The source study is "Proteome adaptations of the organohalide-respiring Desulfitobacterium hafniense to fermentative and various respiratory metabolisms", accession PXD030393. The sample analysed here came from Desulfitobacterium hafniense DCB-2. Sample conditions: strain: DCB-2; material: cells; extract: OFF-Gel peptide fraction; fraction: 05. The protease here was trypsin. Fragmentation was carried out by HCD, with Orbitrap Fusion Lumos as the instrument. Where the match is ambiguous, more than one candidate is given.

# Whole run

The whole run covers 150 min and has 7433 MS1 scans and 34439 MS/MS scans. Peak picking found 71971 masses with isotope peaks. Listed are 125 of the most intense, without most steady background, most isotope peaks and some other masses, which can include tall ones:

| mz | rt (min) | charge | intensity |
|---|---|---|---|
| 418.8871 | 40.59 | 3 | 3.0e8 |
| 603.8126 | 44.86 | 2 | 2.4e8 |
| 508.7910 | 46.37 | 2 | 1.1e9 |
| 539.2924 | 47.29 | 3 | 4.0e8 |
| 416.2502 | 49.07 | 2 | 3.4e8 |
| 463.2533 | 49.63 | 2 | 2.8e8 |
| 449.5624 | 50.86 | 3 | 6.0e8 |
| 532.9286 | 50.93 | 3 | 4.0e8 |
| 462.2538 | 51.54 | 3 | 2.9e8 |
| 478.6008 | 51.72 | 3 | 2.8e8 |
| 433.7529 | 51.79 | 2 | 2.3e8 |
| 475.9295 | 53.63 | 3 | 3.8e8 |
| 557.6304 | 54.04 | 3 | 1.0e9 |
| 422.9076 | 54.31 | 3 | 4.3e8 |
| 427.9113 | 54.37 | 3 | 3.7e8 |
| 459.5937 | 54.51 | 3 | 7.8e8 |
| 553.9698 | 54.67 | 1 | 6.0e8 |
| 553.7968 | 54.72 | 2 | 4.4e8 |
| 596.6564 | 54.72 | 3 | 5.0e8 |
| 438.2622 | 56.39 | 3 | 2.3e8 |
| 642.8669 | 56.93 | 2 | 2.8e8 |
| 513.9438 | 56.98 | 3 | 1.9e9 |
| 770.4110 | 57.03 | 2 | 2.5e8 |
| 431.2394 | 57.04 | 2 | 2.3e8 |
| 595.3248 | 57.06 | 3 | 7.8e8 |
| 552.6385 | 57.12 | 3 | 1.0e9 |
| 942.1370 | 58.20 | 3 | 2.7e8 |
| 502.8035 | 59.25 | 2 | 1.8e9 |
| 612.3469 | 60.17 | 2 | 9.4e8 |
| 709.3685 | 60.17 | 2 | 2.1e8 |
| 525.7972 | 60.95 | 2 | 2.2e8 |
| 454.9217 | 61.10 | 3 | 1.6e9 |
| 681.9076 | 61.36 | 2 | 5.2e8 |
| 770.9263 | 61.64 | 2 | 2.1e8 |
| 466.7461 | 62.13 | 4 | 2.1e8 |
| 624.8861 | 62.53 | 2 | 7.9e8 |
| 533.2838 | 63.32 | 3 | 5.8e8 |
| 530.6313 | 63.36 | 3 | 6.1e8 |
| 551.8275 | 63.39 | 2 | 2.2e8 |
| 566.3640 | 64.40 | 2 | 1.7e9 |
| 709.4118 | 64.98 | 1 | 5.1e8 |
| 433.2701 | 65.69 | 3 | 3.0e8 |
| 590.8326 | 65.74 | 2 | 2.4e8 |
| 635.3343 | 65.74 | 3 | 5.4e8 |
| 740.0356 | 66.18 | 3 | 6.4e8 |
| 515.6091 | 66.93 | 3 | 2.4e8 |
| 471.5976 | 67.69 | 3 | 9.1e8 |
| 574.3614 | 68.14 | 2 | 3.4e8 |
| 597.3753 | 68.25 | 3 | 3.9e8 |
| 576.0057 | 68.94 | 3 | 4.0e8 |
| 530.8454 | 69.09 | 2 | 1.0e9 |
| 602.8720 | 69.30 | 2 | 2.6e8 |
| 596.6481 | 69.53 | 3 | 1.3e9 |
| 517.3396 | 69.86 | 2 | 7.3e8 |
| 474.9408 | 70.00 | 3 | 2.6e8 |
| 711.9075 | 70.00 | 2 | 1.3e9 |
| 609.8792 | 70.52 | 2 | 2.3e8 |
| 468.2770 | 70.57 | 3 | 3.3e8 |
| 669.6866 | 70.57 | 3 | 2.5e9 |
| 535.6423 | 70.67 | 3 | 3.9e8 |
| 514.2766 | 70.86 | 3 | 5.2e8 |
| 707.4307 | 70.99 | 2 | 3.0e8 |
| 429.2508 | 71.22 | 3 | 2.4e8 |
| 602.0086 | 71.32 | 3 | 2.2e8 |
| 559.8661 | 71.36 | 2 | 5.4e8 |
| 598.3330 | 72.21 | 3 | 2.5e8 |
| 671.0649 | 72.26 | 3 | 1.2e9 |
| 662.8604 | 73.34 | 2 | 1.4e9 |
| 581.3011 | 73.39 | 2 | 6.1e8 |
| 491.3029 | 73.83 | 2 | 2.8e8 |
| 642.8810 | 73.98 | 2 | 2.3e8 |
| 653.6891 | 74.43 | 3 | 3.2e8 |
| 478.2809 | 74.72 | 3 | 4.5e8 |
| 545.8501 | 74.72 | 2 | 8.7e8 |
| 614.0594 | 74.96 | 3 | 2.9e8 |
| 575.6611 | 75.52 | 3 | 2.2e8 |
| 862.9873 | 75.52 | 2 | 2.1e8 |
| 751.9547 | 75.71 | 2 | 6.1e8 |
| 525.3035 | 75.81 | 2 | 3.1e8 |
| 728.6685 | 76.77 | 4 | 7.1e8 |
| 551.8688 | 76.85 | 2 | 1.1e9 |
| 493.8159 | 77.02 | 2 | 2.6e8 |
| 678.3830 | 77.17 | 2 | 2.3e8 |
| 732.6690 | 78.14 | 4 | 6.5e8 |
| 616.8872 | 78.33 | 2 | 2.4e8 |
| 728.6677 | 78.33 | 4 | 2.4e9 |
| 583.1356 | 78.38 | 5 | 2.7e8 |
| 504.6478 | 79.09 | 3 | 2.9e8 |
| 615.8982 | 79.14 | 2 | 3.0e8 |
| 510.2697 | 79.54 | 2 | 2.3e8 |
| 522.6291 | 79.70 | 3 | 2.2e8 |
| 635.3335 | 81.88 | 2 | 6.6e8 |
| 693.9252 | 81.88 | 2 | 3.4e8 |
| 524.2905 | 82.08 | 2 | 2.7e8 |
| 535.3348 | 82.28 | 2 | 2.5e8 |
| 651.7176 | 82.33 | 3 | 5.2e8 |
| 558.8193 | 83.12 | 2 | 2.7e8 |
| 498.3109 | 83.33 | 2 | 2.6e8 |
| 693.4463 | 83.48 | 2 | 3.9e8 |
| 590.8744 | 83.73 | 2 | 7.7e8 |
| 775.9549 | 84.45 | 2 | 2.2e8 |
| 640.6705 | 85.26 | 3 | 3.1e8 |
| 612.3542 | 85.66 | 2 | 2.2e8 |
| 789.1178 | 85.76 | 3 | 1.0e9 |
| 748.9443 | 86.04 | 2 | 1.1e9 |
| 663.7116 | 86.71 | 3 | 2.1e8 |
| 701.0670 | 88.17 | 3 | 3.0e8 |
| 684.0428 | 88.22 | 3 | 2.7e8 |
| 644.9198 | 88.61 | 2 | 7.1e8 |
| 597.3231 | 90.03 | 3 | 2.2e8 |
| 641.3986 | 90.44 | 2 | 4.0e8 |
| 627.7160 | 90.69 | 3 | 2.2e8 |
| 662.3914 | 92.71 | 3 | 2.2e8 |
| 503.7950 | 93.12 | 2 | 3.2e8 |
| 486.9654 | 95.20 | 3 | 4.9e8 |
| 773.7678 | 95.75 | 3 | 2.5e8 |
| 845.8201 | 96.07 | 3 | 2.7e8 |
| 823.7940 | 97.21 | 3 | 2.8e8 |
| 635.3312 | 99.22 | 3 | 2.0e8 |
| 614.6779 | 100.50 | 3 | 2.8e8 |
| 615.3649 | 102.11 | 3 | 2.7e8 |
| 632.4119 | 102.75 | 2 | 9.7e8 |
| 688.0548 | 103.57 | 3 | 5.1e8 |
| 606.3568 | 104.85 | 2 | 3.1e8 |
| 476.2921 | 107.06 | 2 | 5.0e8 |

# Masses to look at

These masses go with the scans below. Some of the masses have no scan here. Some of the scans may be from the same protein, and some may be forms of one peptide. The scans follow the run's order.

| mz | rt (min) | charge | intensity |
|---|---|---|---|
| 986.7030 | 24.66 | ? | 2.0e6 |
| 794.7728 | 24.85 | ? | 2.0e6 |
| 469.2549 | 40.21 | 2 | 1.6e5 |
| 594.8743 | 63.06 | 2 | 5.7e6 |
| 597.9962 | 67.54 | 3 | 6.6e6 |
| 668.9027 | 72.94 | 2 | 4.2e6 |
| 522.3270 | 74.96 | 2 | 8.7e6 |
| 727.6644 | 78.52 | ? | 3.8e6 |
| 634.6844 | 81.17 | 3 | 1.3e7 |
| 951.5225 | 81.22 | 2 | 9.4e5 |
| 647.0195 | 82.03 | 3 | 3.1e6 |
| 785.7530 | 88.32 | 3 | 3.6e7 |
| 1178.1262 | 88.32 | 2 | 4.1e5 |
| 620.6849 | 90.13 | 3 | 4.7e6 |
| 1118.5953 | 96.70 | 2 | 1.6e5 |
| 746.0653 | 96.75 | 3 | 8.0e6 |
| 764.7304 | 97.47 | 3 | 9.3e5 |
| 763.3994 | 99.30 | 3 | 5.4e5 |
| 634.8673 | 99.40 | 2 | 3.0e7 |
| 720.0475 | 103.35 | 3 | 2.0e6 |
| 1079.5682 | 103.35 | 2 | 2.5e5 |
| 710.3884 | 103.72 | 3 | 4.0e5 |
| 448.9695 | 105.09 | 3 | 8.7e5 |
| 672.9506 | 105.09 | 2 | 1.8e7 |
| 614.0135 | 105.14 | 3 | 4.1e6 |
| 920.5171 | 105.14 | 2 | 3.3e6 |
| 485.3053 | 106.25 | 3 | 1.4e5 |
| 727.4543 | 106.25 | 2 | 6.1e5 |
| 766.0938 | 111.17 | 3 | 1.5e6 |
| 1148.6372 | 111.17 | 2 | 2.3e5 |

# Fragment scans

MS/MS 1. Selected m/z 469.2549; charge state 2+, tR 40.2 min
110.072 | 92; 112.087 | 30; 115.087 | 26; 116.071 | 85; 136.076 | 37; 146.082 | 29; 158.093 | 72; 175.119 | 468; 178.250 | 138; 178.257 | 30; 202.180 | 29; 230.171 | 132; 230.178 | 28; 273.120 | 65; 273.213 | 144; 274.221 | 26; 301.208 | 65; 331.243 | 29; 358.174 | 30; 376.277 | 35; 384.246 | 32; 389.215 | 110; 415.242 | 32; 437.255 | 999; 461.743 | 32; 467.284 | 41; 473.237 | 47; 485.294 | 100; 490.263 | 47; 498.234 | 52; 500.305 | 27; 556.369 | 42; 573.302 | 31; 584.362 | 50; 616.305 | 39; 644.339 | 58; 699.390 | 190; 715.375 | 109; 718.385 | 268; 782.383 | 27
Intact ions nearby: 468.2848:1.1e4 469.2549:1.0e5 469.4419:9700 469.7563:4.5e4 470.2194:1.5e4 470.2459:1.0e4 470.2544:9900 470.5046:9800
Peak identities: no ion series assigned
Best match: no reliable match

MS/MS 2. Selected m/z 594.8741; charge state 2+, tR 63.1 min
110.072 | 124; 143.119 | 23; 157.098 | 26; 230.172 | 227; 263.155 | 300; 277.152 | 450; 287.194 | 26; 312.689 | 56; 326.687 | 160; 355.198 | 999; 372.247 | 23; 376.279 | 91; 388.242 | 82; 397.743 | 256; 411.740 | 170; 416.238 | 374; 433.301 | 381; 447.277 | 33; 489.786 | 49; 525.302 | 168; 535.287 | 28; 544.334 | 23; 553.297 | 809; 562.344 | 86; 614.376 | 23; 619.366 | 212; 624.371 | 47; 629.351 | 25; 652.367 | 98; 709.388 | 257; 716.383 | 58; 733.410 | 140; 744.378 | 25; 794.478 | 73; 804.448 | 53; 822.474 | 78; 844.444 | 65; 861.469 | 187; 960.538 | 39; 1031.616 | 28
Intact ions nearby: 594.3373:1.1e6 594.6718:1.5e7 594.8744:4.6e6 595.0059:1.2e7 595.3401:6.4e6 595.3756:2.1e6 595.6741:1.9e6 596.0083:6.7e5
Peak identities: 376.279 -> y1 +K(+229.16), 372.247 -> b2 +(+229.16)-AA, 614.376 -> b4 +LE, 230.172 -> intact tag
Best match: (+229.16)-AALEAQK(+229.16)
Confidence: fairly confident
Alternative assignments: n/a
From: Arginine--tRNA ligase (argS, B8FZ89)

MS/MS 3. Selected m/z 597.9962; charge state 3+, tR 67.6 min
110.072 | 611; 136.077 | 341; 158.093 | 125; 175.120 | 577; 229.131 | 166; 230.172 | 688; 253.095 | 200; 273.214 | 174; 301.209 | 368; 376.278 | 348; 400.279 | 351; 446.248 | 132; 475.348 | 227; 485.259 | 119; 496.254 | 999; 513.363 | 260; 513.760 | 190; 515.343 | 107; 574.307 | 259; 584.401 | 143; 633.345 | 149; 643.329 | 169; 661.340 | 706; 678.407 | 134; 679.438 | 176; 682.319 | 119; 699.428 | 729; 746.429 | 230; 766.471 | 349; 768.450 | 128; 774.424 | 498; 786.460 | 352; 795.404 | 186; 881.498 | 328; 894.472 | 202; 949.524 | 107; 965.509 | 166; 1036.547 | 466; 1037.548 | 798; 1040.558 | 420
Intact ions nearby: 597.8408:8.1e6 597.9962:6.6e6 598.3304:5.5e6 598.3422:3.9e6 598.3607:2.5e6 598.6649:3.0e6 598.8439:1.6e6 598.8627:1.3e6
Peak identities: 376.278 -> y1 +K(+229.16), 475.348 -> y2 +V, 679.438 -> y4 +GF, 766.471 -> y5 +S, 881.498 -> y6 +D, 446.248 -> b2 +(+229.16)-SE, 574.307 -> b3 +Q, 661.340 -> b4 +S, 774.424 -> b5 +L, 513.760 -> b7^2 +HD, 643.329 -> b4-18, 633.345 -> a4, 746.429 -> a5, 110.072 -> immonium H, 230.172 -> intact tag
Best match: (+229.16)-SEQSLHDSGFVK(+229.16)
Confidence: confident
Alternative assignments: n/a
From: Arginine--tRNA ligase (argS, B8FZ89)

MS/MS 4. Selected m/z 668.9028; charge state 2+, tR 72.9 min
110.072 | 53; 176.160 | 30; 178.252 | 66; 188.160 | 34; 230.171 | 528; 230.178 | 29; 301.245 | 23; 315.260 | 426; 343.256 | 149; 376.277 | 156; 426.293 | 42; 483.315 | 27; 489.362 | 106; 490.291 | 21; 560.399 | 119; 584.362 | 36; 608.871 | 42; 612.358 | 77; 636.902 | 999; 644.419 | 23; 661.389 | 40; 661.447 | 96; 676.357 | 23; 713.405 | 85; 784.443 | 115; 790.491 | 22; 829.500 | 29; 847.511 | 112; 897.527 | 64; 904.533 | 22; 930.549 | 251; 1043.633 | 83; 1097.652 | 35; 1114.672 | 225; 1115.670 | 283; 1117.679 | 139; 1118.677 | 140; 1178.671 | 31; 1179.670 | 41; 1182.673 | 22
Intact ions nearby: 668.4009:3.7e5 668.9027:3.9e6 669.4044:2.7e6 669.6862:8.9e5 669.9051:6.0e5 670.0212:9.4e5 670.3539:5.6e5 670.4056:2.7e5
Peak identities: 376.277 -> y1 +K(+229.16), 489.362 -> y2 +L, 560.399 -> y3 +A, 661.447 -> y4 +T, 790.491 -> y5 +E, 847.511 -> y6 +G, 343.256 -> b1 +(+229.16)-I, 490.291 -> b2 +M(+15.99), 676.357 -> b4 +GE, 644.419 -> y4-17, 829.500 -> y6-18, 930.549 -> y7-64, 426.293 -> b2-64, 483.315 -> b3-64, 612.358 -> b4-64, 713.405 -> b5-64, 784.443 -> b6-64, 897.527 -> b7-64, 315.260 -> a1, 636.902 -> prec-64^2, 230.171 -> intact tag
Best match: (+229.16)-IM(+15.99)GETALK(+229.16)
Confidence: confident
Alternative assignments: n/a
From: Beta-ketoacyl-[acyl-carrier-protein] synthase III (fabH, B8FRS6)

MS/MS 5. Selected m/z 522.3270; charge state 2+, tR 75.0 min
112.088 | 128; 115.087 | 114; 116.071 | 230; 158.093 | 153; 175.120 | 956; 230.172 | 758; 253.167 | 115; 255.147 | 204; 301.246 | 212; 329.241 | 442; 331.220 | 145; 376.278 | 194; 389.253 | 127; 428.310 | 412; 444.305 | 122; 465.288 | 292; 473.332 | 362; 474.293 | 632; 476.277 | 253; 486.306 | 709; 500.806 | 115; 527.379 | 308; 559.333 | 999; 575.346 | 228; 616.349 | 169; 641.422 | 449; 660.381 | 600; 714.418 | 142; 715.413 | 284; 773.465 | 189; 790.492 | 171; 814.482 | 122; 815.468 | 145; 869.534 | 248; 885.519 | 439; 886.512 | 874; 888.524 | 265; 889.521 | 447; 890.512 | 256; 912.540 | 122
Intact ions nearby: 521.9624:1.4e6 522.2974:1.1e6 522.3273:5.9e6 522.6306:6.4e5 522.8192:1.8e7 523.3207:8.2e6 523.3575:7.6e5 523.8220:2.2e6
Peak identities: 175.120 -> y1 +R, 616.349 -> y5, 715.413 -> y6 +V, 329.241 -> b1 +(+229.16)-V, 428.310 -> b2 +V, 527.379 -> b3 +V, 641.422 -> b4 +N, 869.534 -> b6 +LD, 158.093 -> y1-17, 301.246 -> a1, 112.088 -> immonium R-17, 230.172 -> intact tag
Best match: (+229.16)-VVVNLDR
Confidence: confident
Alternative assignments: n/a
From: Beta-ketoacyl-[acyl-carrier-protein] synthase III (fabH, B8FRS6)
Further peaks fit a co-eluting peptide: (+229.16)-TLDTLRP, 2+, precursor 522.82. Ions: 116.071 -> y1, 444.305 -> b2, 486.306 -> y4, 559.333 -> b3, 660.381 -> b4, 714.418 -> y6, 773.465 -> b5

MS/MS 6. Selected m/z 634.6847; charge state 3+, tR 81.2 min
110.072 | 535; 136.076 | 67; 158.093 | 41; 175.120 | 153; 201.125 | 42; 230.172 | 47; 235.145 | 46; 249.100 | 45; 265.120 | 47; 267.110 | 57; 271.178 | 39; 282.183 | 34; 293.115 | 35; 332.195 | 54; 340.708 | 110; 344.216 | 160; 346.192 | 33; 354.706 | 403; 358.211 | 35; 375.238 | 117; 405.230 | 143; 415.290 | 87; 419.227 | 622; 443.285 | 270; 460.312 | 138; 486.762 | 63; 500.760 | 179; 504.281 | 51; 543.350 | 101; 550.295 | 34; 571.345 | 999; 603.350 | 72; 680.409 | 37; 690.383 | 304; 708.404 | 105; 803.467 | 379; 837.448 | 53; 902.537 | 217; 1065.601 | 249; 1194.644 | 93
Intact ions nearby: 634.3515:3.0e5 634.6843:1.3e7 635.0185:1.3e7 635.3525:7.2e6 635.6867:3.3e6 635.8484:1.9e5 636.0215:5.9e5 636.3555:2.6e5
Peak identities: 175.120 -> y1 +R, 375.238 -> y3 +SL, 504.281 -> y4 +E, 603.350 -> y5 +V, 690.383 -> y6 +S, 803.467 -> y7 +L, 902.537 -> y8 +V, 1065.601 -> y9 +Y, 1194.644 -> y10 +E, 344.216 -> b1 +(+229.16)-N, 443.285 -> b2 +V, 571.345 -> b3 +Q, 708.404 -> b4 +H, 354.706 -> b4^2, 837.448 -> b5 +E, 419.227 -> b5^2, 500.760 -> b6^2 +Y, 550.295 -> b7^2 +V, 158.093 -> y1-17, 271.178 -> y2-17, 358.211 -> y3-17, 346.192 -> b4-17^2, 415.290 -> a2, 543.350 -> a3, 680.409 -> a4, 201.125 -> internal LS, 249.100 -> internal HE-18, 265.120 -> internal EY-28, 267.110 -> internal HE, 293.115 -> internal EY, 110.072 -> immonium H, 136.076 -> immonium Y, 230.172 -> intact tag
Best match: (+229.16)-NVQHEYVLSVESLR
Confidence: confident
Alternative assignments: n/a
From: Binding-protein-dependent transport systems inner membrane component (Dhaf_2658, B8FW72)

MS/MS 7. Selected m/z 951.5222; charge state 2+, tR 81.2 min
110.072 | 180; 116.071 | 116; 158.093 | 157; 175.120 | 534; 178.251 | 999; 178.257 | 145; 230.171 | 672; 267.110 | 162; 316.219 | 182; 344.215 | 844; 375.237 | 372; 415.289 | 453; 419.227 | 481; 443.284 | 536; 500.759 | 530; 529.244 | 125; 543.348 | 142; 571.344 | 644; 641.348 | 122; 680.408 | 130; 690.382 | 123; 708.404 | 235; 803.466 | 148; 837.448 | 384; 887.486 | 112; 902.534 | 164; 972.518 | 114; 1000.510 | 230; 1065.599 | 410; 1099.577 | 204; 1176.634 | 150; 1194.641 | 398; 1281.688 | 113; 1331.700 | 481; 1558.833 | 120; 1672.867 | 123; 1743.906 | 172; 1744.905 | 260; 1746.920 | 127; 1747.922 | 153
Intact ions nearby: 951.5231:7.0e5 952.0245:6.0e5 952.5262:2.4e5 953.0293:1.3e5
Same neutral mass as scan 6, in a different charge state and at about the same time. The peaks in common include that scan's b5, y1, y3, y6, y7, y8, y9 and y10.
Peak identities: 175.120 -> y1 +R, 375.237 -> y3 +SL, 690.382 -> y6 +SVE, 803.466 -> y7 +L, 902.534 -> y8 +V, 1065.599 -> y9 +Y, 1194.641 -> y10 +E, 1331.700 -> y11 +H, 1558.833 -> y13 +VQ, 344.215 -> b1 +(+229.16)-N, 443.284 -> b2 +V, 571.344 -> b3 +Q, 708.404 -> b4 +H, 837.448 -> b5 +E, 1000.510 -> b6 +Y, 1099.577 -> b7 +V, 158.093 -> y1-17, 1176.634 -> y10-18, 1281.688 -> b9-18, 641.348 -> b9-18^2, 316.219 -> a1, 415.289 -> a2, 543.348 -> a3, 680.408 -> a4, 972.518 -> a6, 267.110 -> internal HE, 529.244 -> internal HEYV, 110.072 -> immonium H, 230.171 -> intact tag
Best match: (+229.16)-NVQHEYVLSVESLR
Confidence: confident
Alternative assignments: n/a
From: Binding-protein-dependent transport systems inner membrane component (Dhaf_2658, B8FW72)

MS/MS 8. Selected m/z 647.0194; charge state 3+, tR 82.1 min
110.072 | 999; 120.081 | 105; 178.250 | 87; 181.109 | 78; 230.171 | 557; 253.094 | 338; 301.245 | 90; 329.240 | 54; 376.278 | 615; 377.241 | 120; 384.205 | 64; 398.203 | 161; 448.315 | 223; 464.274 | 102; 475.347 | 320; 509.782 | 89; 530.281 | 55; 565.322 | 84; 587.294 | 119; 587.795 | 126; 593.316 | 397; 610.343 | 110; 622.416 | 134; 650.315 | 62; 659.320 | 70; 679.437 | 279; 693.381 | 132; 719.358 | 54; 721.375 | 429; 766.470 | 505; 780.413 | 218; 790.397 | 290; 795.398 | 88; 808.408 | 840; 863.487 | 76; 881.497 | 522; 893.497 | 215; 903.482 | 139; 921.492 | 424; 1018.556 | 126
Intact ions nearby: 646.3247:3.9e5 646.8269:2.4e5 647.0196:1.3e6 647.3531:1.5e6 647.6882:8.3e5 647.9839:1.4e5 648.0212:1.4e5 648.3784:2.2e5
Relative to scan 3, this peptide measures about 147.07 Da heavier. Shared peaks include scan 3's y1, y2, y4, y5 and y6. Moved by the same mass, divided by the ion's charge: that scan's b2 to 593.316 (b3 here), b3 to 721.375 (b4 here), b4 to 808.408 (b5 here), b5 to 921.492 (b6 here), b7^2 to 587.294 (b8^2 here).
Peak identities: 376.278 -> y1 +K(+229.16), 475.347 -> y2 +V, 622.416 -> y3 +F, 679.437 -> y4 +G, 766.470 -> y5 +S, 881.497 -> y6 +D, 1018.556 -> y7 +H, 509.782 -> y7^2, 377.241 -> b1 +(+229.16)-F, 464.274 -> b2 +S, 593.316 -> b3 +E, 721.375 -> b4 +Q, 808.408 -> b5 +S, 921.492 -> b6 +L, 587.294 -> b8^2 +HD, 659.320 -> b10^2 +SG, 863.487 -> y6-18, 790.397 -> b5-18, 903.482 -> b6-18, 650.315 -> b10-18^2, 565.322 -> a3, 693.381 -> a4, 780.413 -> a5, 893.497 -> a6, 253.094 -> internal HD, 110.072 -> immonium H, 120.081 -> immonium F, 230.171 -> intact tag, 587.795 -> b8^2+i
Best match: (+229.16)-FSEQSLHDSGFVK(+229.16)
Confidence: confident
Alternative assignments: n/a
From: Arginine--tRNA ligase (argS, B8FZ89)

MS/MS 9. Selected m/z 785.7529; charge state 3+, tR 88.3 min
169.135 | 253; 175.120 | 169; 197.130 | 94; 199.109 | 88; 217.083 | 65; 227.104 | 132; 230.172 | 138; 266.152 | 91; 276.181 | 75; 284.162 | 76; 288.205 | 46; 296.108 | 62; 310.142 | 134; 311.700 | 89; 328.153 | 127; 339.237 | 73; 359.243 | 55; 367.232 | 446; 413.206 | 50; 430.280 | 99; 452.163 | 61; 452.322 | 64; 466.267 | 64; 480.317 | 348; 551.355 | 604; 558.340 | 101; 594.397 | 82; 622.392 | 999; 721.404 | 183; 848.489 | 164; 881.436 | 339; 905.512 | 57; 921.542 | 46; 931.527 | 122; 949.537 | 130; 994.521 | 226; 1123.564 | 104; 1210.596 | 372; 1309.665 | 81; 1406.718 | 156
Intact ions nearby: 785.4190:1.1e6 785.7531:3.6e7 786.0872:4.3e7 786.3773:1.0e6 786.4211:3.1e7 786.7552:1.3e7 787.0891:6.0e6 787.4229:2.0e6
Peak identities: 175.120 -> y1 +R, 288.205 -> y2 +L, 359.243 -> y3 +A, 430.280 -> y4 +A, 558.340 -> y5 +Q, 721.404 -> y6 +Y, 881.436 -> y7 +C(+57.02), 994.521 -> y8 +L, 1123.564 -> y9 +E, 1210.596 -> y10 +S, 1309.665 -> y11 +V, 1406.718 -> y12 +P, 367.232 -> b1 +(+229.16)-H, 480.317 -> b2 +I, 551.355 -> b3 +A, 276.181 -> b3^2, 622.392 -> b4 +A, 311.700 -> b4^2, 848.489 -> b6 +PE, 949.537 -> b7 +T, 931.527 -> b7-18, 466.267 -> b7-18^2, 339.237 -> a1, 452.322 -> a2, 594.397 -> a4, 921.542 -> a7, 169.135 -> internal PV-28, 197.130 -> internal PV, 199.109 -> internal TP, 217.083 -> internal SE, 227.104 -> internal PE, 266.152 -> internal PVS-18, 284.162 -> internal PVS, 310.142 -> internal PET-18, 328.153 -> internal PET, 413.206 -> internal PVSE, 452.163 -> internal C(+57.02)YQ, 230.172 -> intact tag
Best match: (+229.16)-HIAAPETPVSELC(+57.02)YQAALR
Confidence: confident
Alternative assignments: n/a
From: Beta-ketoacyl-[acyl-carrier-protein] synthase III (fabH, B8FRS6)

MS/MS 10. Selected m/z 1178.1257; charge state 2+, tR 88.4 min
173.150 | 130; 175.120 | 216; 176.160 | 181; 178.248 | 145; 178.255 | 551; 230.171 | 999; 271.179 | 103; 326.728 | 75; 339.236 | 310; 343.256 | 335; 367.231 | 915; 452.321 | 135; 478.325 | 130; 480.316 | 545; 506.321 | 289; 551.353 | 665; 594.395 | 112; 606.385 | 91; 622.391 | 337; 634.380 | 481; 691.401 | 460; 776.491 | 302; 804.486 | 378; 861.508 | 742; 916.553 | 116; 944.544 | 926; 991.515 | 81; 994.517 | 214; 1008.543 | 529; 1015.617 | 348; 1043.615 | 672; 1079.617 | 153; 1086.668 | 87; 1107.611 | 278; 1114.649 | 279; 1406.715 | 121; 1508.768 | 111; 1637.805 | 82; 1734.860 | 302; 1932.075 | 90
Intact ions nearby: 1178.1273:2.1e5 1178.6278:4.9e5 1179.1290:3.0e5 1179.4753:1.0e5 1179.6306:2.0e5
Same neutral mass as scan 9, at another charge and at about the same time. Shared peaks include that scan's b1, b2, b3, b4, y1, y8 and y12.
Peak identities: 175.120 -> y1 +R, 994.517 -> y8, 1406.715 -> y12, 367.231 -> b1 +(+229.16)-H, 480.316 -> b2 +I, 551.353 -> b3 +A, 622.391 -> b4 +A, 271.179 -> y2-17, 339.236 -> a1, 452.321 -> a2, 594.395 -> a4, 230.171 -> intact tag
Best match: (+229.16)-HIAAPETPVSELC(+57.02)YQAALR
Confidence: fairly confident
Alternative assignments: n/a
From: Beta-ketoacyl-[acyl-carrier-protein] synthase III (fabH, B8FRS6)

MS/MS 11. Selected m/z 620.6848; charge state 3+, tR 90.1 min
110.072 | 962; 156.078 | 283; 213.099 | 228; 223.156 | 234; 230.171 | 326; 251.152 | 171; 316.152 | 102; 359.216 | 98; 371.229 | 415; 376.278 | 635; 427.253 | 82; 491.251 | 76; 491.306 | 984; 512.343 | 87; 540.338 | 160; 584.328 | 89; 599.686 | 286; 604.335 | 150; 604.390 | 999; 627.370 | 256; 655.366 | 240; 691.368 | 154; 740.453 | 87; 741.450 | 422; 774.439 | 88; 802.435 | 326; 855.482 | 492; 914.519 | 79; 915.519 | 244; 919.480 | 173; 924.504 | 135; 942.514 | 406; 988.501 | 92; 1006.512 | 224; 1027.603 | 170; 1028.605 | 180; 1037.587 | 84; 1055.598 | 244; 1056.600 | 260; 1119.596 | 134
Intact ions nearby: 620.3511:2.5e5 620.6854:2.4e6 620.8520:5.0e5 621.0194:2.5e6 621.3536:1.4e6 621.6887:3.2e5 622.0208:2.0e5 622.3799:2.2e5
Peak identities: 376.278 -> y1 +K(+229.16), 491.306 -> y2 +D, 604.390 -> y3 +I, 741.450 -> y4 +H, 371.229 -> y4^2, 1056.600 -> y7 +DSL, 491.251 -> b3 +(+229.16)-GM(+15.99)G, 604.335 -> b4 +I, 691.368 -> b5 +S, 919.480 -> b7 +LD, 1006.512 -> b8 +S, 1119.596 -> b9 +L, 427.253 -> b3-64, 540.338 -> b4-64, 627.370 -> b5-64, 740.453 -> b6-64, 855.482 -> b7-64, 942.514 -> b8-64, 988.501 -> b8-18, 1055.598 -> b9-64, 223.156 -> internal LH-28, 251.152 -> internal LH, 316.152 -> internal SLD, 110.072 -> immonium H, 230.171 -> intact tag
Best match: (+229.16)-GM(+15.99)GISLDSLHIDK(+229.16)
Confidence: confident
Alternative assignments: n/a
From: Radical SAM domain protein (Dhaf_3350, B8G2L8)

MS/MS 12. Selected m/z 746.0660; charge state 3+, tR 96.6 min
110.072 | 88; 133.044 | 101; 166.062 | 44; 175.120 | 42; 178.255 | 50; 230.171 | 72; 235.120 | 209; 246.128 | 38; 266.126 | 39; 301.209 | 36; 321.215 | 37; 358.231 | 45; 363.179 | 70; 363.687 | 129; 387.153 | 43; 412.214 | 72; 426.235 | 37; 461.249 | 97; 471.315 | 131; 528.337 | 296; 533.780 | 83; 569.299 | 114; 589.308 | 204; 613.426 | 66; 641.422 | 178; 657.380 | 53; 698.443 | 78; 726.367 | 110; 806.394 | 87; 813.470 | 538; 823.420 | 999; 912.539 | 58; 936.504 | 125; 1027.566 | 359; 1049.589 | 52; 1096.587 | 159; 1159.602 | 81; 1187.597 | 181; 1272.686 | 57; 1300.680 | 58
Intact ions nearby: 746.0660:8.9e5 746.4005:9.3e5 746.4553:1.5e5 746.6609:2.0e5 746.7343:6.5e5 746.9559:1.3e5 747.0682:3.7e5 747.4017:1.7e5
Peak identities: 175.120 -> y1 +R, 461.249 -> y4 +ANT, 589.308 -> y5 +Q, 726.367 -> y6 +H, 363.687 -> y6^2, 823.420 -> y7 +P, 412.214 -> y7^2, 936.504 -> y8 +I, 1049.589 -> y9 +L, 301.209 -> b1 +(+229.16)-A, 358.231 -> b2 +G, 471.315 -> b3 +L, 528.337 -> b4 +G, 641.422 -> b5 +I, 698.443 -> b6 +G, 813.470 -> b7 +D, 912.539 -> b8 +V, 1027.566 -> b9 +D, 1187.597 -> b10 +C(+57.02), 1300.680 -> b11 +L, 806.394 -> y7-17, 613.426 -> a5, 1159.602 -> a10, 1272.686 -> a11, 235.120 -> internal PH, 266.126 -> internal HQ, 363.179 -> internal PHQ, 387.153 -> internal GDVD, 110.072 -> immonium H, 133.044 -> immonium C(cam), 230.171 -> intact tag
Best match: (+229.16)-AGLGIGDVDC(+57.02)LIPHQANTR
Confidence: confident
Alternative assignments: n/a
From: Beta-ketoacyl-[acyl-carrier-protein] synthase III (fabH, B8FRS6)

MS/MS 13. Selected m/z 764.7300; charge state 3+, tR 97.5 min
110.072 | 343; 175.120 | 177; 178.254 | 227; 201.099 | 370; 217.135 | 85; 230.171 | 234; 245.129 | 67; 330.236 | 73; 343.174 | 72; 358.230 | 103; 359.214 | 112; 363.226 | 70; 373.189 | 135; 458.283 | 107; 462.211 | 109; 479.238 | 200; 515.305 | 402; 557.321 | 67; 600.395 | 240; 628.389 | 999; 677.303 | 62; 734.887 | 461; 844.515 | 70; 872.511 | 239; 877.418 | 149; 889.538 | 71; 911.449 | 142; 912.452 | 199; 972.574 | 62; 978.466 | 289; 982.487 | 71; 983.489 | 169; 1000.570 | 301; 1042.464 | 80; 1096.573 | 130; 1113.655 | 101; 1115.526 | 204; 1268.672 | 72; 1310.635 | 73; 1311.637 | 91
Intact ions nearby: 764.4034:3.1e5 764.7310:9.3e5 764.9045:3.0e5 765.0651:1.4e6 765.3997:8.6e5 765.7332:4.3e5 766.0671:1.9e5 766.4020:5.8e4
Peak identities: 175.120 -> y1 +R, 479.238 -> y3 +W(+3.99)N, 1042.464 -> y8, 359.214 -> b1 +(+229.16)-E, 458.283 -> b2 +V, 515.305 -> b3 +G, 628.389 -> b4 +L, 872.511 -> b6 +PF, 1000.570 -> b7 +Q, 1113.655 -> b8 +I, 462.211 -> y3-17, 677.303 -> y5-64, 877.418 -> y7-64, 978.466 -> y8-64, 1115.526 -> y9-64, 600.395 -> a4, 844.515 -> a6, 972.574 -> a7, 217.135 -> internal PF-28, 245.129 -> internal PF, 373.189 -> internal PFQ, 110.072 -> immonium H, 230.171 -> intact tag
Best match: (+229.16)-EVGLPFQIHTTVM(+15.99)DW(+3.99)NR
Confidence: fairly confident
Alternative assignments: n/a
From: Radical SAM domain protein (Dhaf_3350, B8G2L8)

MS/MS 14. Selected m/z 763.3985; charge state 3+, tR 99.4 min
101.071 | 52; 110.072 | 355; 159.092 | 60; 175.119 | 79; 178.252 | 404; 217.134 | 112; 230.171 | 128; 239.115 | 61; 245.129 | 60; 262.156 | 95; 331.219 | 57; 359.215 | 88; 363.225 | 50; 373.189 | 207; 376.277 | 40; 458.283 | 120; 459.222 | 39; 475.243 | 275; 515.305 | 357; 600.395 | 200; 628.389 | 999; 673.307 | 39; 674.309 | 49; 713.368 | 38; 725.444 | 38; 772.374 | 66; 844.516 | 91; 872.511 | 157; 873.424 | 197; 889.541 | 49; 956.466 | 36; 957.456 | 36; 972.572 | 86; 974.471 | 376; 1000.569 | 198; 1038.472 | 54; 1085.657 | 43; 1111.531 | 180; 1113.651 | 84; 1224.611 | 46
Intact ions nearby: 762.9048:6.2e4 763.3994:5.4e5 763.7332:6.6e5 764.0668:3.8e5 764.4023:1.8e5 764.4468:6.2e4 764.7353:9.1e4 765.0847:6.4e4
Compared with scan 13, this peptide measures about 3.99 Da lighter. Shared peaks include that scan's b1, b2, b3, b4, b6, b7, b8 and y1. Shifted by that mass: that scan's y3 to 475.243, y8 to 1038.472.
Peak identities: 175.119 -> y1 +R, 475.243 -> y3 +WN, 1038.472 -> y8, 359.215 -> b1 +(+229.16)-E, 458.283 -> b2 +V, 515.305 -> b3 +G, 628.389 -> b4 +L, 725.444 -> b5 +P, 872.511 -> b6 +F, 1000.569 -> b7 +Q, 1113.651 -> b8 +I, 673.307 -> y5-64, 772.374 -> y6-64, 873.424 -> y7-64, 974.471 -> y8-64, 1111.531 -> y9-64, 1224.611 -> y10-64, 331.219 -> a1, 600.395 -> a4, 844.516 -> a6, 972.572 -> a7, 1085.657 -> a8, 217.134 -> internal PF-28, 239.115 -> internal HT, 245.129 -> internal PF, 373.189 -> internal PFQ, 101.071 -> immonium Q, 110.072 -> immonium H, 159.092 -> immonium W, 230.171 -> intact tag
Best match: (+229.16)-EVGLPFQIHTTVM(+15.99)DWNR
Confidence: confident
Alternative assignments: n/a
From: Radical SAM domain protein (Dhaf_3350, B8G2L8)

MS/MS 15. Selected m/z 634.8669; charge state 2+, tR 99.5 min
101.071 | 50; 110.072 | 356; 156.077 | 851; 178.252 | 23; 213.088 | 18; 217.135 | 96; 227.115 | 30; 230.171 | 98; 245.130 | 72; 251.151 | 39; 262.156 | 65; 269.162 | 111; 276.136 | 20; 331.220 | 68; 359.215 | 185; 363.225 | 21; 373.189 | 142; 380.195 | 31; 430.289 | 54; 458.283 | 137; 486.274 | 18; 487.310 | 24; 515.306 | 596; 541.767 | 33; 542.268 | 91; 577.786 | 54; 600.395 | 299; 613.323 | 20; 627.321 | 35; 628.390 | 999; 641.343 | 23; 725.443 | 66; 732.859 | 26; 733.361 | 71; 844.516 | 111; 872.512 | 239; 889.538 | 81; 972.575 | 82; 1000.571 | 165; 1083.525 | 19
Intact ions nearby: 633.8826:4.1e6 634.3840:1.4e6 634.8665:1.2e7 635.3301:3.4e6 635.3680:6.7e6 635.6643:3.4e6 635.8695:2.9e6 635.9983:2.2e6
Compared with scan 14, the neutral mass is about 1019.45 Da lighter. Recurring here: that scan's b1, b2, b3, b4, b5, b6 and b7.
Peak identities: 156.077 -> y1 +H, 269.162 -> y2 +I, 641.343 -> y5 +PFQ, 359.215 -> b1 +(+229.16)-E, 458.283 -> b2 +V, 515.306 -> b3 +G, 628.390 -> b4 +L, 725.443 -> b5 +P, 872.512 -> b6 +F, 1000.571 -> b7 +Q, 251.151 -> y2-18, 380.195 -> y3-17, 331.220 -> a1, 430.289 -> a2, 487.310 -> a3, 600.395 -> a4, 844.516 -> a6, 972.575 -> a7, 217.135 -> internal PF-28, 245.130 -> internal PF, 276.136 -> internal FQ, 373.189 -> internal PFQ, 486.274 -> internal LPFQ, 101.071 -> immonium Q, 110.072 -> immonium H, 230.171 -> intact tag
Best match: (+229.16)-EVGLPFQIH
Confidence: confident
Alternative assignments: n/a
From: Radical SAM domain protein (Dhaf_3350, B8G2L8)

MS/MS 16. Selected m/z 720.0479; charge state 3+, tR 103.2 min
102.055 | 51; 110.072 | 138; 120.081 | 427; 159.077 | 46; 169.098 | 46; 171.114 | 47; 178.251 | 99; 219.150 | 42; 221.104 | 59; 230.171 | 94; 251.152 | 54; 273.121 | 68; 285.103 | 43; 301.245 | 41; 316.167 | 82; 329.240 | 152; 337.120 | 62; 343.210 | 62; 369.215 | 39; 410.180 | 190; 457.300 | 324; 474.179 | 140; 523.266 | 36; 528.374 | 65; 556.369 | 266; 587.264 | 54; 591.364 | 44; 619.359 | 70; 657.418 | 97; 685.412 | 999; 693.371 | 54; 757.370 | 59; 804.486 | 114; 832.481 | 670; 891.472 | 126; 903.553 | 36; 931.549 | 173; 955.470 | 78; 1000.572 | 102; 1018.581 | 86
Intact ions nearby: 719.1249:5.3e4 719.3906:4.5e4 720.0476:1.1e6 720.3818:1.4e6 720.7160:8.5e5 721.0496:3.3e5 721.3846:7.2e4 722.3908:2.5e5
Peak identities: 337.120 -> y3 +M(+15.99)GN, 474.179 -> y4 +H, 587.264 -> y5 +L, 757.370 -> y7 +GL, 955.470 -> y9 +PT, 329.240 -> b1 +(+229.16)-V, 457.300 -> b2 +Q, 556.369 -> b3 +V, 685.412 -> b4 +E, 832.481 -> b5 +F, 931.549 -> b6 +V, 1018.581 -> b7 +S, 273.121 -> y3-64, 410.180 -> y4-64, 523.266 -> y5-64, 693.371 -> y7-64, 891.472 -> y9-64, 1000.572 -> b7-18, 301.245 -> a1, 528.374 -> a3, 657.418 -> a4, 804.486 -> a5, 903.553 -> a6, 159.077 -> internal SA, 171.114 -> internal GL, 251.152 -> internal LH, 285.103 -> internal HM(+15.99), 369.215 -> internal PTGL, 619.359 -> internal PTGLLH, 102.055 -> immonium E, 110.072 -> immonium H, 120.081 -> immonium F, 230.171 -> intact tag
Best match: (+229.16)-VQVEFVSANPTGLLHM(+15.99)GN
Confidence: confident
Alternative assignments: n/a
From: Arginine--tRNA ligase (argS, B8FZ89)

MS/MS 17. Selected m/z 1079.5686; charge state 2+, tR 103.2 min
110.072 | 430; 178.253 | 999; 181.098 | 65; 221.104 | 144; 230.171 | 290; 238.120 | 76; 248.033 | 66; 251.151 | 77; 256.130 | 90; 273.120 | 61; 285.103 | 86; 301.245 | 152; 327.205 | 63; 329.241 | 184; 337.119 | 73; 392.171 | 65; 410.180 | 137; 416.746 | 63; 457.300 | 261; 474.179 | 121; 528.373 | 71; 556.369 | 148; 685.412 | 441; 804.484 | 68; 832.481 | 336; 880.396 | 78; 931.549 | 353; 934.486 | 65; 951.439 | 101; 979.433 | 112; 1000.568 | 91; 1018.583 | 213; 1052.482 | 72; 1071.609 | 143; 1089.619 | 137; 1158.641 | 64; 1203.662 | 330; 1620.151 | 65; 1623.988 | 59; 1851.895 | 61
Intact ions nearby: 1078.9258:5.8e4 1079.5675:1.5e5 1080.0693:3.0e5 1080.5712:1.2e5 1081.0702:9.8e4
Same neutral mass as scan 16, at another charge and at about the same time. The peaks in common include that scan's b2, b3, b4, b5, b6, b7, y3 and y4.
Peak identities: 337.119 -> y3 +M(+15.99)GN, 474.179 -> y4 +H, 329.241 -> b1 +(+229.16)-V, 457.300 -> b2 +Q, 556.369 -> b3 +V, 685.412 -> b4 +E, 832.481 -> b5 +F, 931.549 -> b6 +V, 1018.583 -> b7 +S, 1089.619 -> b8 +A, 1203.662 -> b9 +N, 273.120 -> y3-64, 410.180 -> y4-64, 1052.482 -> y10-17, 1000.568 -> b7-18, 1071.609 -> b8-18, 301.245 -> a1, 528.373 -> a3, 804.484 -> a5, 238.120 -> internal PTG-18, 251.151 -> internal LH, 256.130 -> internal PTG, 285.103 -> internal HM(+15.99), 110.072 -> immonium H, 230.171 -> intact tag
Best match: (+229.16)-VQVEFVSANPTGLLHM(+15.99)GN
Confidence: confident
Alternative assignments: n/a
From: Arginine--tRNA ligase (argS, B8FZ89)

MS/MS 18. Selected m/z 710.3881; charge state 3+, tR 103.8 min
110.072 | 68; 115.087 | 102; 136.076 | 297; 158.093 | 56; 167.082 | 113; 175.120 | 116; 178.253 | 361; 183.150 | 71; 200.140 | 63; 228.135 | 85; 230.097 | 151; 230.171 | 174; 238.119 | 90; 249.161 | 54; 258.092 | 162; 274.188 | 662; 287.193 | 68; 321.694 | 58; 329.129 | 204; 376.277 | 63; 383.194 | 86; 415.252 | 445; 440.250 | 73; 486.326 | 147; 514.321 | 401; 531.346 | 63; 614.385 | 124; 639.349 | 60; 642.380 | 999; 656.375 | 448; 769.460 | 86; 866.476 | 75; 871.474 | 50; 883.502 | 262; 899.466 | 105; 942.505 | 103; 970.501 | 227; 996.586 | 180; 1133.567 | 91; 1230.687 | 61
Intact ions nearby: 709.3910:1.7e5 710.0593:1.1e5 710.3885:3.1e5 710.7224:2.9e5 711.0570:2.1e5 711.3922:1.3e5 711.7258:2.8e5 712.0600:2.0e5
Peak identities: 175.120 -> y1 +R, 274.188 -> y2 +V, 656.375 -> y6, 769.460 -> y7 +I, 883.502 -> y8 +N, 996.586 -> y9 +L, 1230.687 -> y11 +AY, 287.193 -> b1 +(+229.16)-G, 415.252 -> b2 +Q, 514.321 -> b3 +V, 642.380 -> b4 +Q, 899.466 -> b6 +PC(+57.02), 970.501 -> b7 +A, 1133.567 -> b8 +Y, 158.093 -> y1-17, 639.349 -> y6-17, 866.476 -> y8-17, 486.326 -> a3, 614.385 -> a4, 871.474 -> a6, 942.505 -> a7, 200.140 -> internal QV-28, 228.135 -> internal QV, 230.097 -> internal PC(+57.02)-28, 258.092 -> internal PC(+57.02), 329.129 -> internal PC(+57.02)A, 383.194 -> internal PLGD, 136.076 -> immonium Y, 230.171 -> intact tag
Best match: (+229.16)-GQVQPC(+57.02)AYLNIPLGDVR
Confidence: confident
Alternative assignments: n/a
From: Radical SAM domain protein (Dhaf_3350, B8G2L8)

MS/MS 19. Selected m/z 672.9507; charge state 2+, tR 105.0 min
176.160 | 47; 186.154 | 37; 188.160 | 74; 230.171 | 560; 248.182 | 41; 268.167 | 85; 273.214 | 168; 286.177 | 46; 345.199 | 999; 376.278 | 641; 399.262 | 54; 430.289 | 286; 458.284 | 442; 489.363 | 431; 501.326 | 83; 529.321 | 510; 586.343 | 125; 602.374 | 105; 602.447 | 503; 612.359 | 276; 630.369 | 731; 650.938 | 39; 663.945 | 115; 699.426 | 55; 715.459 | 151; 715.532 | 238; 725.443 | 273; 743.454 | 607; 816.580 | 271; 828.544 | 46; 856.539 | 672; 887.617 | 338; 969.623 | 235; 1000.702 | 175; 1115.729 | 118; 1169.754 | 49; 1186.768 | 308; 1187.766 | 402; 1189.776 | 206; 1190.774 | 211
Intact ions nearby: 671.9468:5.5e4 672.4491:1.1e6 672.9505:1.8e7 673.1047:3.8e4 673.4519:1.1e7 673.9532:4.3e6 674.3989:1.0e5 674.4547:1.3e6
Peak identities: 376.278 -> y1 +K(+229.16), 489.363 -> y2 +I, 602.447 -> y3 +L, 715.532 -> y4 +I, 816.580 -> y5 +T, 887.617 -> y6 +A, 1000.702 -> y7 +I, 345.199 -> b1 +(+229.16)-D, 458.284 -> b2 +I, 529.321 -> b3 +A, 630.369 -> b4 +T, 743.454 -> b5 +I, 856.539 -> b6 +L, 969.623 -> b7 +I, 612.359 -> b4-18, 725.443 -> b5-18, 430.289 -> a2, 501.326 -> a3, 602.374 -> a4, 715.459 -> a5, 828.544 -> a6, 663.945 -> prec-18^2, 268.167 -> internal IAT-18, 286.177 -> internal IAT, 399.262 -> internal IATI, 230.171 -> intact tag
Best match: (+229.16)-DIATILIK(+229.16)
Confidence: confident
Alternative assignments: n/a
From: Arginine--tRNA ligase (argS, B8FZ89)

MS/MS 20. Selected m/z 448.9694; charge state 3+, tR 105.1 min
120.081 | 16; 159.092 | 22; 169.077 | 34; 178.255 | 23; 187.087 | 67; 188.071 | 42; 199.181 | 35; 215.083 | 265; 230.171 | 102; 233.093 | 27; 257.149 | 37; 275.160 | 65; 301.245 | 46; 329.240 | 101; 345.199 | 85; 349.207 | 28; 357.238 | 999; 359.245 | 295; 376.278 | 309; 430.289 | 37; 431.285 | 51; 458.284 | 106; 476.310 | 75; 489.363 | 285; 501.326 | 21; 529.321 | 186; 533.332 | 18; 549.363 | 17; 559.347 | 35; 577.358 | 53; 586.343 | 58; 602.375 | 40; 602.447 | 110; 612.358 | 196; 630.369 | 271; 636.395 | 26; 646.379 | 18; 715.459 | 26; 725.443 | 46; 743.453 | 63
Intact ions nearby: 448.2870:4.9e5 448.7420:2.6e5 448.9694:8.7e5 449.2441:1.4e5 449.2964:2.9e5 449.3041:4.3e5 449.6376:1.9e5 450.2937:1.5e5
The same neutral mass as scan 19, in a different charge state and at about the same time. The peaks in common include that scan's b1, b2, b3, b4, b5, y1, y2 and y3.
Peak identities: 376.278 -> y1 +K(+229.16), 489.363 -> y2 +I, 602.447 -> y3 +L, 345.199 -> b1 +(+229.16)-D, 458.284 -> b2 +I, 529.321 -> b3 +A, 630.369 -> b4 +T, 743.453 -> b5 +I, 612.358 -> b4-18, 725.443 -> b5-18, 430.289 -> a2, 501.326 -> a3, 602.375 -> a4, 715.459 -> a5, 230.171 -> intact tag
Best match: (+229.16)-DIATILIK(+229.16)
Confidence: confident
Alternative assignments: n/a
From: Arginine--tRNA ligase (argS, B8FZ89)

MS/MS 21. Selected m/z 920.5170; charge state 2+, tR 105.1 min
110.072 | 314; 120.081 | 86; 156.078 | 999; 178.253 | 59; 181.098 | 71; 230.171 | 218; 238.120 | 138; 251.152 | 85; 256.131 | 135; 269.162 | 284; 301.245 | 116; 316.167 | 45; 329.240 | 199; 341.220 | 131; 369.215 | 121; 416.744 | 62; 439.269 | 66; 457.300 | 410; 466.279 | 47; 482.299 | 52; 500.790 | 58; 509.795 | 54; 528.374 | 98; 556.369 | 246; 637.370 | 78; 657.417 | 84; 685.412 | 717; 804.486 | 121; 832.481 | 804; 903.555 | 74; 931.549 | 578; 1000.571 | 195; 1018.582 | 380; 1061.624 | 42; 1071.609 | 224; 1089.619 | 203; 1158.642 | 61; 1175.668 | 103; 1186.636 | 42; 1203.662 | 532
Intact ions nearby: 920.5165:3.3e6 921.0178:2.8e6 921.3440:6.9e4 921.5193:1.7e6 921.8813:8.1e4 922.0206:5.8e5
Compared with scan 16, the neutral mass is about 318.10 Da lighter. Shared peaks include that scan's b1, b2, b3, b4, b5, b6 and b7. Moved by the same mass: that scan's y4 to 156.078 (y1 here), y5 to 269.162 (y2 here), y7 to 439.269 (y4 here), y9 to 637.370 (y6 here).
Peak identities: 156.078 -> y1 +H, 269.162 -> y2 +L, 439.269 -> y4 +GL, 637.370 -> y6 +PT, 329.240 -> b1 +(+229.16)-V, 457.300 -> b2 +Q, 556.369 -> b3 +V, 685.412 -> b4 +E, 832.481 -> b5 +F, 931.549 -> b6 +V, 1018.582 -> b7 +S, 1089.619 -> b8 +A, 1203.662 -> b9 +N, 251.152 -> y2-18, 1000.571 -> b7-18, 1071.609 -> b8-18, 1186.636 -> b9-17, 301.245 -> a1, 528.374 -> a3, 657.417 -> a4, 804.486 -> a5, 903.555 -> a6, 1061.624 -> a8, 1175.668 -> a9, 238.120 -> internal PTG-18, 256.131 -> internal PTG, 369.215 -> internal PTGL, 482.299 -> internal PTGLL, 110.072 -> immonium H, 120.081 -> immonium F, 230.171 -> intact tag
Best match: (+229.16)-VQVEFVSANPTGLLH
Confidence: confident
Alternative assignments: n/a
From: Arginine--tRNA ligase (argS, B8FZ89)

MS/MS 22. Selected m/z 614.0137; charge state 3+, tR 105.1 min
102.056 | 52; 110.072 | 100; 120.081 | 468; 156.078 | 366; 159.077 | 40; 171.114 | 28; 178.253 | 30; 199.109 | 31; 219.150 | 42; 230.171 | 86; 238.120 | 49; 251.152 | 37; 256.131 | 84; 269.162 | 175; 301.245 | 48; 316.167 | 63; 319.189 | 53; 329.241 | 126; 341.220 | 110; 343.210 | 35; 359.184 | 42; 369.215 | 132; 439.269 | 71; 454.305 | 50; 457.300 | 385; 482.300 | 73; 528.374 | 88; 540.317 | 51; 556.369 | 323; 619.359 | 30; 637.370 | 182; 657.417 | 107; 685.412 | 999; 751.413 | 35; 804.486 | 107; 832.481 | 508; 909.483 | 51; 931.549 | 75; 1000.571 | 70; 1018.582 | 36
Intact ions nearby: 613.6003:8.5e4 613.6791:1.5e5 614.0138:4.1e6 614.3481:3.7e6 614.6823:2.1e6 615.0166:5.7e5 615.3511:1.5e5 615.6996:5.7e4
Same neutral mass as scan 21, in a different charge state and at about the same time. Recurring here: scan 21's b4, b5, b6, b7, y1, y2, y4 and y6.
Peak identities: 156.078 -> y1 +H, 269.162 -> y2 +L, 439.269 -> y4 +GL, 540.317 -> y5 +T, 637.370 -> y6 +P, 319.189 -> y6^2, 751.413 -> y7 +N, 909.483 -> y9 +SA, 329.241 -> b1 +(+229.16)-V, 457.300 -> b2 +Q, 556.369 -> b3 +V, 685.412 -> b4 +E, 832.481 -> b5 +F, 931.549 -> b6 +V, 1018.582 -> b7 +S, 251.152 -> y2-18, 619.359 -> y6-18, 1000.571 -> b7-18, 301.245 -> a1, 528.374 -> a3, 657.417 -> a4, 804.486 -> a5, 159.077 -> internal SA, 171.114 -> internal GL, 199.109 -> internal PT, 238.120 -> internal PTG-18, 256.131 -> internal PTG, 369.215 -> internal PTGL, 482.300 -> internal PTGLL, 102.056 -> immonium E, 110.072 -> immonium H, 120.081 -> immonium F, 230.171 -> intact tag
Best match: (+229.16)-VQVEFVSANPTGLLH
Confidence: confident
Alternative assignments: n/a
From: Arginine--tRNA ligase (argS, B8FZ89)

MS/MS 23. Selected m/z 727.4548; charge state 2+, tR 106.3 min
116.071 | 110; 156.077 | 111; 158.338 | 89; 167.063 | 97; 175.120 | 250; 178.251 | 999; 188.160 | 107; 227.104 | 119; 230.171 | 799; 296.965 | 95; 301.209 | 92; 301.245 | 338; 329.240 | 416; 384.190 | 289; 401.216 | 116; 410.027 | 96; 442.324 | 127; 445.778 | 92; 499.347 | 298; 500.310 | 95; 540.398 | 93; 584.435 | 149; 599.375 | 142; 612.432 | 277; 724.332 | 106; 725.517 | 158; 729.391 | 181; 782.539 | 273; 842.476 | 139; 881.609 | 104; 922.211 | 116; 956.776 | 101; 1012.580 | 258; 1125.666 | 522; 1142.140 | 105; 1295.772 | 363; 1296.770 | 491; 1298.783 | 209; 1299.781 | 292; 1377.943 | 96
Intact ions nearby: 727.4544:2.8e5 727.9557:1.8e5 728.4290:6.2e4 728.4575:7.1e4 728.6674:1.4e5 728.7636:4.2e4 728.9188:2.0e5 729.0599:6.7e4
Peak identities: 175.120 -> y1 +R, 401.216 -> y3 +PE, 729.391 -> y7, 842.476 -> y8 +L, 1012.580 -> y10 +GI, 1125.666 -> y11 +L, 329.240 -> b1 +(+229.16)-V, 442.324 -> b2 +L, 499.347 -> b3 +G, 612.432 -> b4 +I, 725.517 -> b5 +L, 782.539 -> b6 +G, 881.609 -> b7 +V, 384.190 -> y3-17, 301.245 -> a1, 584.435 -> a4, 227.104 -> internal PE, 230.171 -> intact tag
Best match: (+229.16)-VLGILGVTAPER
Confidence: confident
Alternative assignments: n/a
From: Arginine--tRNA ligase (argS, B8FZ89)

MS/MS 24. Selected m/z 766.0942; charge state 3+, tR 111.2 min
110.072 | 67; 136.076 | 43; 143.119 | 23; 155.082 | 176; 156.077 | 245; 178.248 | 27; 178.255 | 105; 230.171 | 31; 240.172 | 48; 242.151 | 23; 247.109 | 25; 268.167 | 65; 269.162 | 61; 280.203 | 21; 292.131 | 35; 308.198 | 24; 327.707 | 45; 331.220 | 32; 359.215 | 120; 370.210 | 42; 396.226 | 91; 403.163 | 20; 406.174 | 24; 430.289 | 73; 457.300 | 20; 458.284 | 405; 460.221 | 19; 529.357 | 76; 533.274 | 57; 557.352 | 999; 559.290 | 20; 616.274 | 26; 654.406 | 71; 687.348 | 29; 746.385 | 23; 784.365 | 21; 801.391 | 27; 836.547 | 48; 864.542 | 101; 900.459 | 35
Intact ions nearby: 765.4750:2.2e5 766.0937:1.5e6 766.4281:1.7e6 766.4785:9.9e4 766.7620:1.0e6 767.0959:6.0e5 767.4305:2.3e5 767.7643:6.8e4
Peak identities: 156.077 -> y1 +H, 269.162 -> y2 +L, 370.210 -> y3 +T, 533.274 -> y4 +Y, 746.385 -> y6 +NV, 359.215 -> b1 +(+229.16)-E, 458.284 -> b2 +V, 557.352 -> b3 +V, 654.406 -> b4 +P, 864.542 -> b6 +PI, 331.220 -> a1, 430.289 -> a2, 529.357 -> a3, 836.547 -> a6, 155.082 -> internal PG, 242.151 -> internal IQ, 268.167 -> internal IPG, 292.131 -> internal QY, 308.198 -> internal PPI, 396.226 -> internal PGIQ, 406.174 -> internal YQN, 559.290 -> internal PGIQY, 687.348 -> internal PGIQYQ, 110.072 -> immonium H, 136.076 -> immonium Y, 230.171 -> intact tag
Best match: (+229.16)-EVVPPIPGIQYQNVYTLH
Confidence: confident
Alternative assignments: n/a
From: FAD-dependent pyridine nucleotide-disulphide oxidoreductase (Dhaf_0250, B8G0P9)

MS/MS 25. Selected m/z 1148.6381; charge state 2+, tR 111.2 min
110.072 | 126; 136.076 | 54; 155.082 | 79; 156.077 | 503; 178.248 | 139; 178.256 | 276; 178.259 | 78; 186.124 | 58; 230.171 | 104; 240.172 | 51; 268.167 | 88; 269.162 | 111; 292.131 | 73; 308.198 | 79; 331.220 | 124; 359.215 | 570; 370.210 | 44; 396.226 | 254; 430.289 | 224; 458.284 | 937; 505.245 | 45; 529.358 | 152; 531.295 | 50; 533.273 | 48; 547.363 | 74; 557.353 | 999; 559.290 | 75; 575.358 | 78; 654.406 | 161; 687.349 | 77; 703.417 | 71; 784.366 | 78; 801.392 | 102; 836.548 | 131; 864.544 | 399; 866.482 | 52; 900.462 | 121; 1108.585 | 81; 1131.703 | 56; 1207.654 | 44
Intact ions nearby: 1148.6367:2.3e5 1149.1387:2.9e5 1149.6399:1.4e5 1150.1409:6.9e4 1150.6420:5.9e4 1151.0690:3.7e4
The same neutral mass as scan 24, at another charge and at about the same time. The peaks in common include scan 24's b2, b3, b4, b6, y1, y2, y3 and y4.
Peak identities: 156.077 -> y1 +H, 269.162 -> y2 +L, 370.210 -> y3 +T, 533.273 -> y4 +Y, 359.215 -> b1 +(+229.16)-E, 458.284 -> b2 +V, 557.353 -> b3 +V, 654.406 -> b4 +P, 864.544 -> b6 +PI, 1131.703 -> b9 +PGI, 331.220 -> a1, 430.289 -> a2, 529.358 -> a3, 836.548 -> a6, 155.082 -> internal PG, 268.167 -> internal IPG, 292.131 -> internal QY, 308.198 -> internal PPI, 396.226 -> internal PGIQ, 505.245 -> internal YQNV, 559.290 -> internal PGIQY, 575.358 -> internal PPIPGI, 687.349 -> internal PGIQYQ, 110.072 -> immonium H, 136.076 -> immonium Y, 230.171 -> intact tag
Best match: (+229.16)-EVVPPIPGIQYQNVYTLH
Confidence: confident
Alternative assignments: n/a
From: FAD-dependent pyridine nucleotide-disulphide oxidoreductase (Dhaf_0250, B8G0P9)

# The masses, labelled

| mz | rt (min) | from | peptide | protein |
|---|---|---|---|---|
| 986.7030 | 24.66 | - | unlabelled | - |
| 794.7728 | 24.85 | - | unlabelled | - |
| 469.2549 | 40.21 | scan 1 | unlabelled | - |
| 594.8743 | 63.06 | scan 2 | (+229.16)-AALEAQK(+229.16) | argS |
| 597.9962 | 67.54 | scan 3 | (+229.16)-SEQSLHDSGFVK(+229.16) | argS |
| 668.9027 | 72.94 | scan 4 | (+229.16)-IM(+15.99)GETALK(+229.16) | fabH |
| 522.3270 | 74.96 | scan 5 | (+229.16)-VVVNLDR | fabH |
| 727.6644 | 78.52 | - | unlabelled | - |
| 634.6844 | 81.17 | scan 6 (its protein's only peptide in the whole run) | (+229.16)-NVQHEYVLSVESLR | Binding-protein-dependent transport systems inner membrane component (B8FW72) (rests on one peptide) |
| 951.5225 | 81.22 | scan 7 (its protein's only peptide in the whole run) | (+229.16)-NVQHEYVLSVESLR | Binding-protein-dependent transport systems inner membrane component (B8FW72) (rests on one peptide) |
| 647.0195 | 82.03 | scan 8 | (+229.16)-FSEQSLHDSGFVK(+229.16) | argS |
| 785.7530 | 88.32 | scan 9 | (+229.16)-HIAAPETPVSELC(+57.02)YQAALR | fabH |
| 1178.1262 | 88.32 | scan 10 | (+229.16)-HIAAPETPVSELC(+57.02)YQAALR | fabH |
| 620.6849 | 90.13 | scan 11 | (+229.16)-GM(+15.99)GISLDSLHIDK(+229.16) | Radical SAM domain protein (B8G2L8) |
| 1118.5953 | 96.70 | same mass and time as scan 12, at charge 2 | (+229.16)-AGLGIGDVDC(+57.02)LIPHQANTR | fabH |
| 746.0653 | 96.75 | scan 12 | (+229.16)-AGLGIGDVDC(+57.02)LIPHQANTR | fabH |
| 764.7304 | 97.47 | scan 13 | (+229.16)-EVGLPFQIHTTVM(+15.99)DW(+3.99)NR | Radical SAM domain protein (B8G2L8) |
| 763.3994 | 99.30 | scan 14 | (+229.16)-EVGLPFQIHTTVM(+15.99)DWNR | Radical SAM domain protein (B8G2L8) |
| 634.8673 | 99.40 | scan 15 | (+229.16)-EVGLPFQIH | Radical SAM domain protein (B8G2L8) |
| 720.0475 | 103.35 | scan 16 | (+229.16)-VQVEFVSANPTGLLHM(+15.99)GN | argS |
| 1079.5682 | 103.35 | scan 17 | (+229.16)-VQVEFVSANPTGLLHM(+15.99)GN | argS |
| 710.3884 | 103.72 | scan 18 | (+229.16)-GQVQPC(+57.02)AYLNIPLGDVR | Radical SAM domain protein (B8G2L8) |
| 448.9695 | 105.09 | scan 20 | (+229.16)-DIATILIK(+229.16) | argS |
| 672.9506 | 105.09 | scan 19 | (+229.16)-DIATILIK(+229.16) | argS |
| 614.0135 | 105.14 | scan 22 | (+229.16)-VQVEFVSANPTGLLH | argS |
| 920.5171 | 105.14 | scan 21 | (+229.16)-VQVEFVSANPTGLLH | argS |
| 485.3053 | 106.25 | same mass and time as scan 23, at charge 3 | (+229.16)-VLGILGVTAPER | argS |
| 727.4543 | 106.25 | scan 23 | (+229.16)-VLGILGVTAPER | argS |
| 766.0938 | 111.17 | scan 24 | (+229.16)-EVVPPIPGIQYQNVYTLH | FAD-dependent pyridine nucleotide-disulphide oxidoreductase (B8G0P9) |
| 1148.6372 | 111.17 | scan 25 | (+229.16)-EVVPPIPGIQYQNVYTLH | FAD-dependent pyridine nucleotide-disulphide oxidoreductase (B8G0P9) |

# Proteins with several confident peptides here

- Scans 2, 3, 8, 16, 17, 19, 20, 21, 22 and 23: 7 peptides of Arginine--tRNA ligase (argS, B8FZ89). These scans cover residues 18-24, 67-74, 128-145, 264-276 and 549-560 of its 561 residues.
- Scans 4, 5, 9, 10 and 12: 4 peptides of Beta-ketoacyl-[acyl-carrier-protein] synthase III (fabH, B8FRS6). These scans cover residues 44-62, 228-235, 240-258 and 274-280 of its 331 residues.
- Scans 11, 13, 14, 15 and 18: 4 peptides of Radical SAM domain protein (Dhaf_3350, B8G2L8). These scans cover residues 101-113, 136-152 and 250-266 of its 332 residues.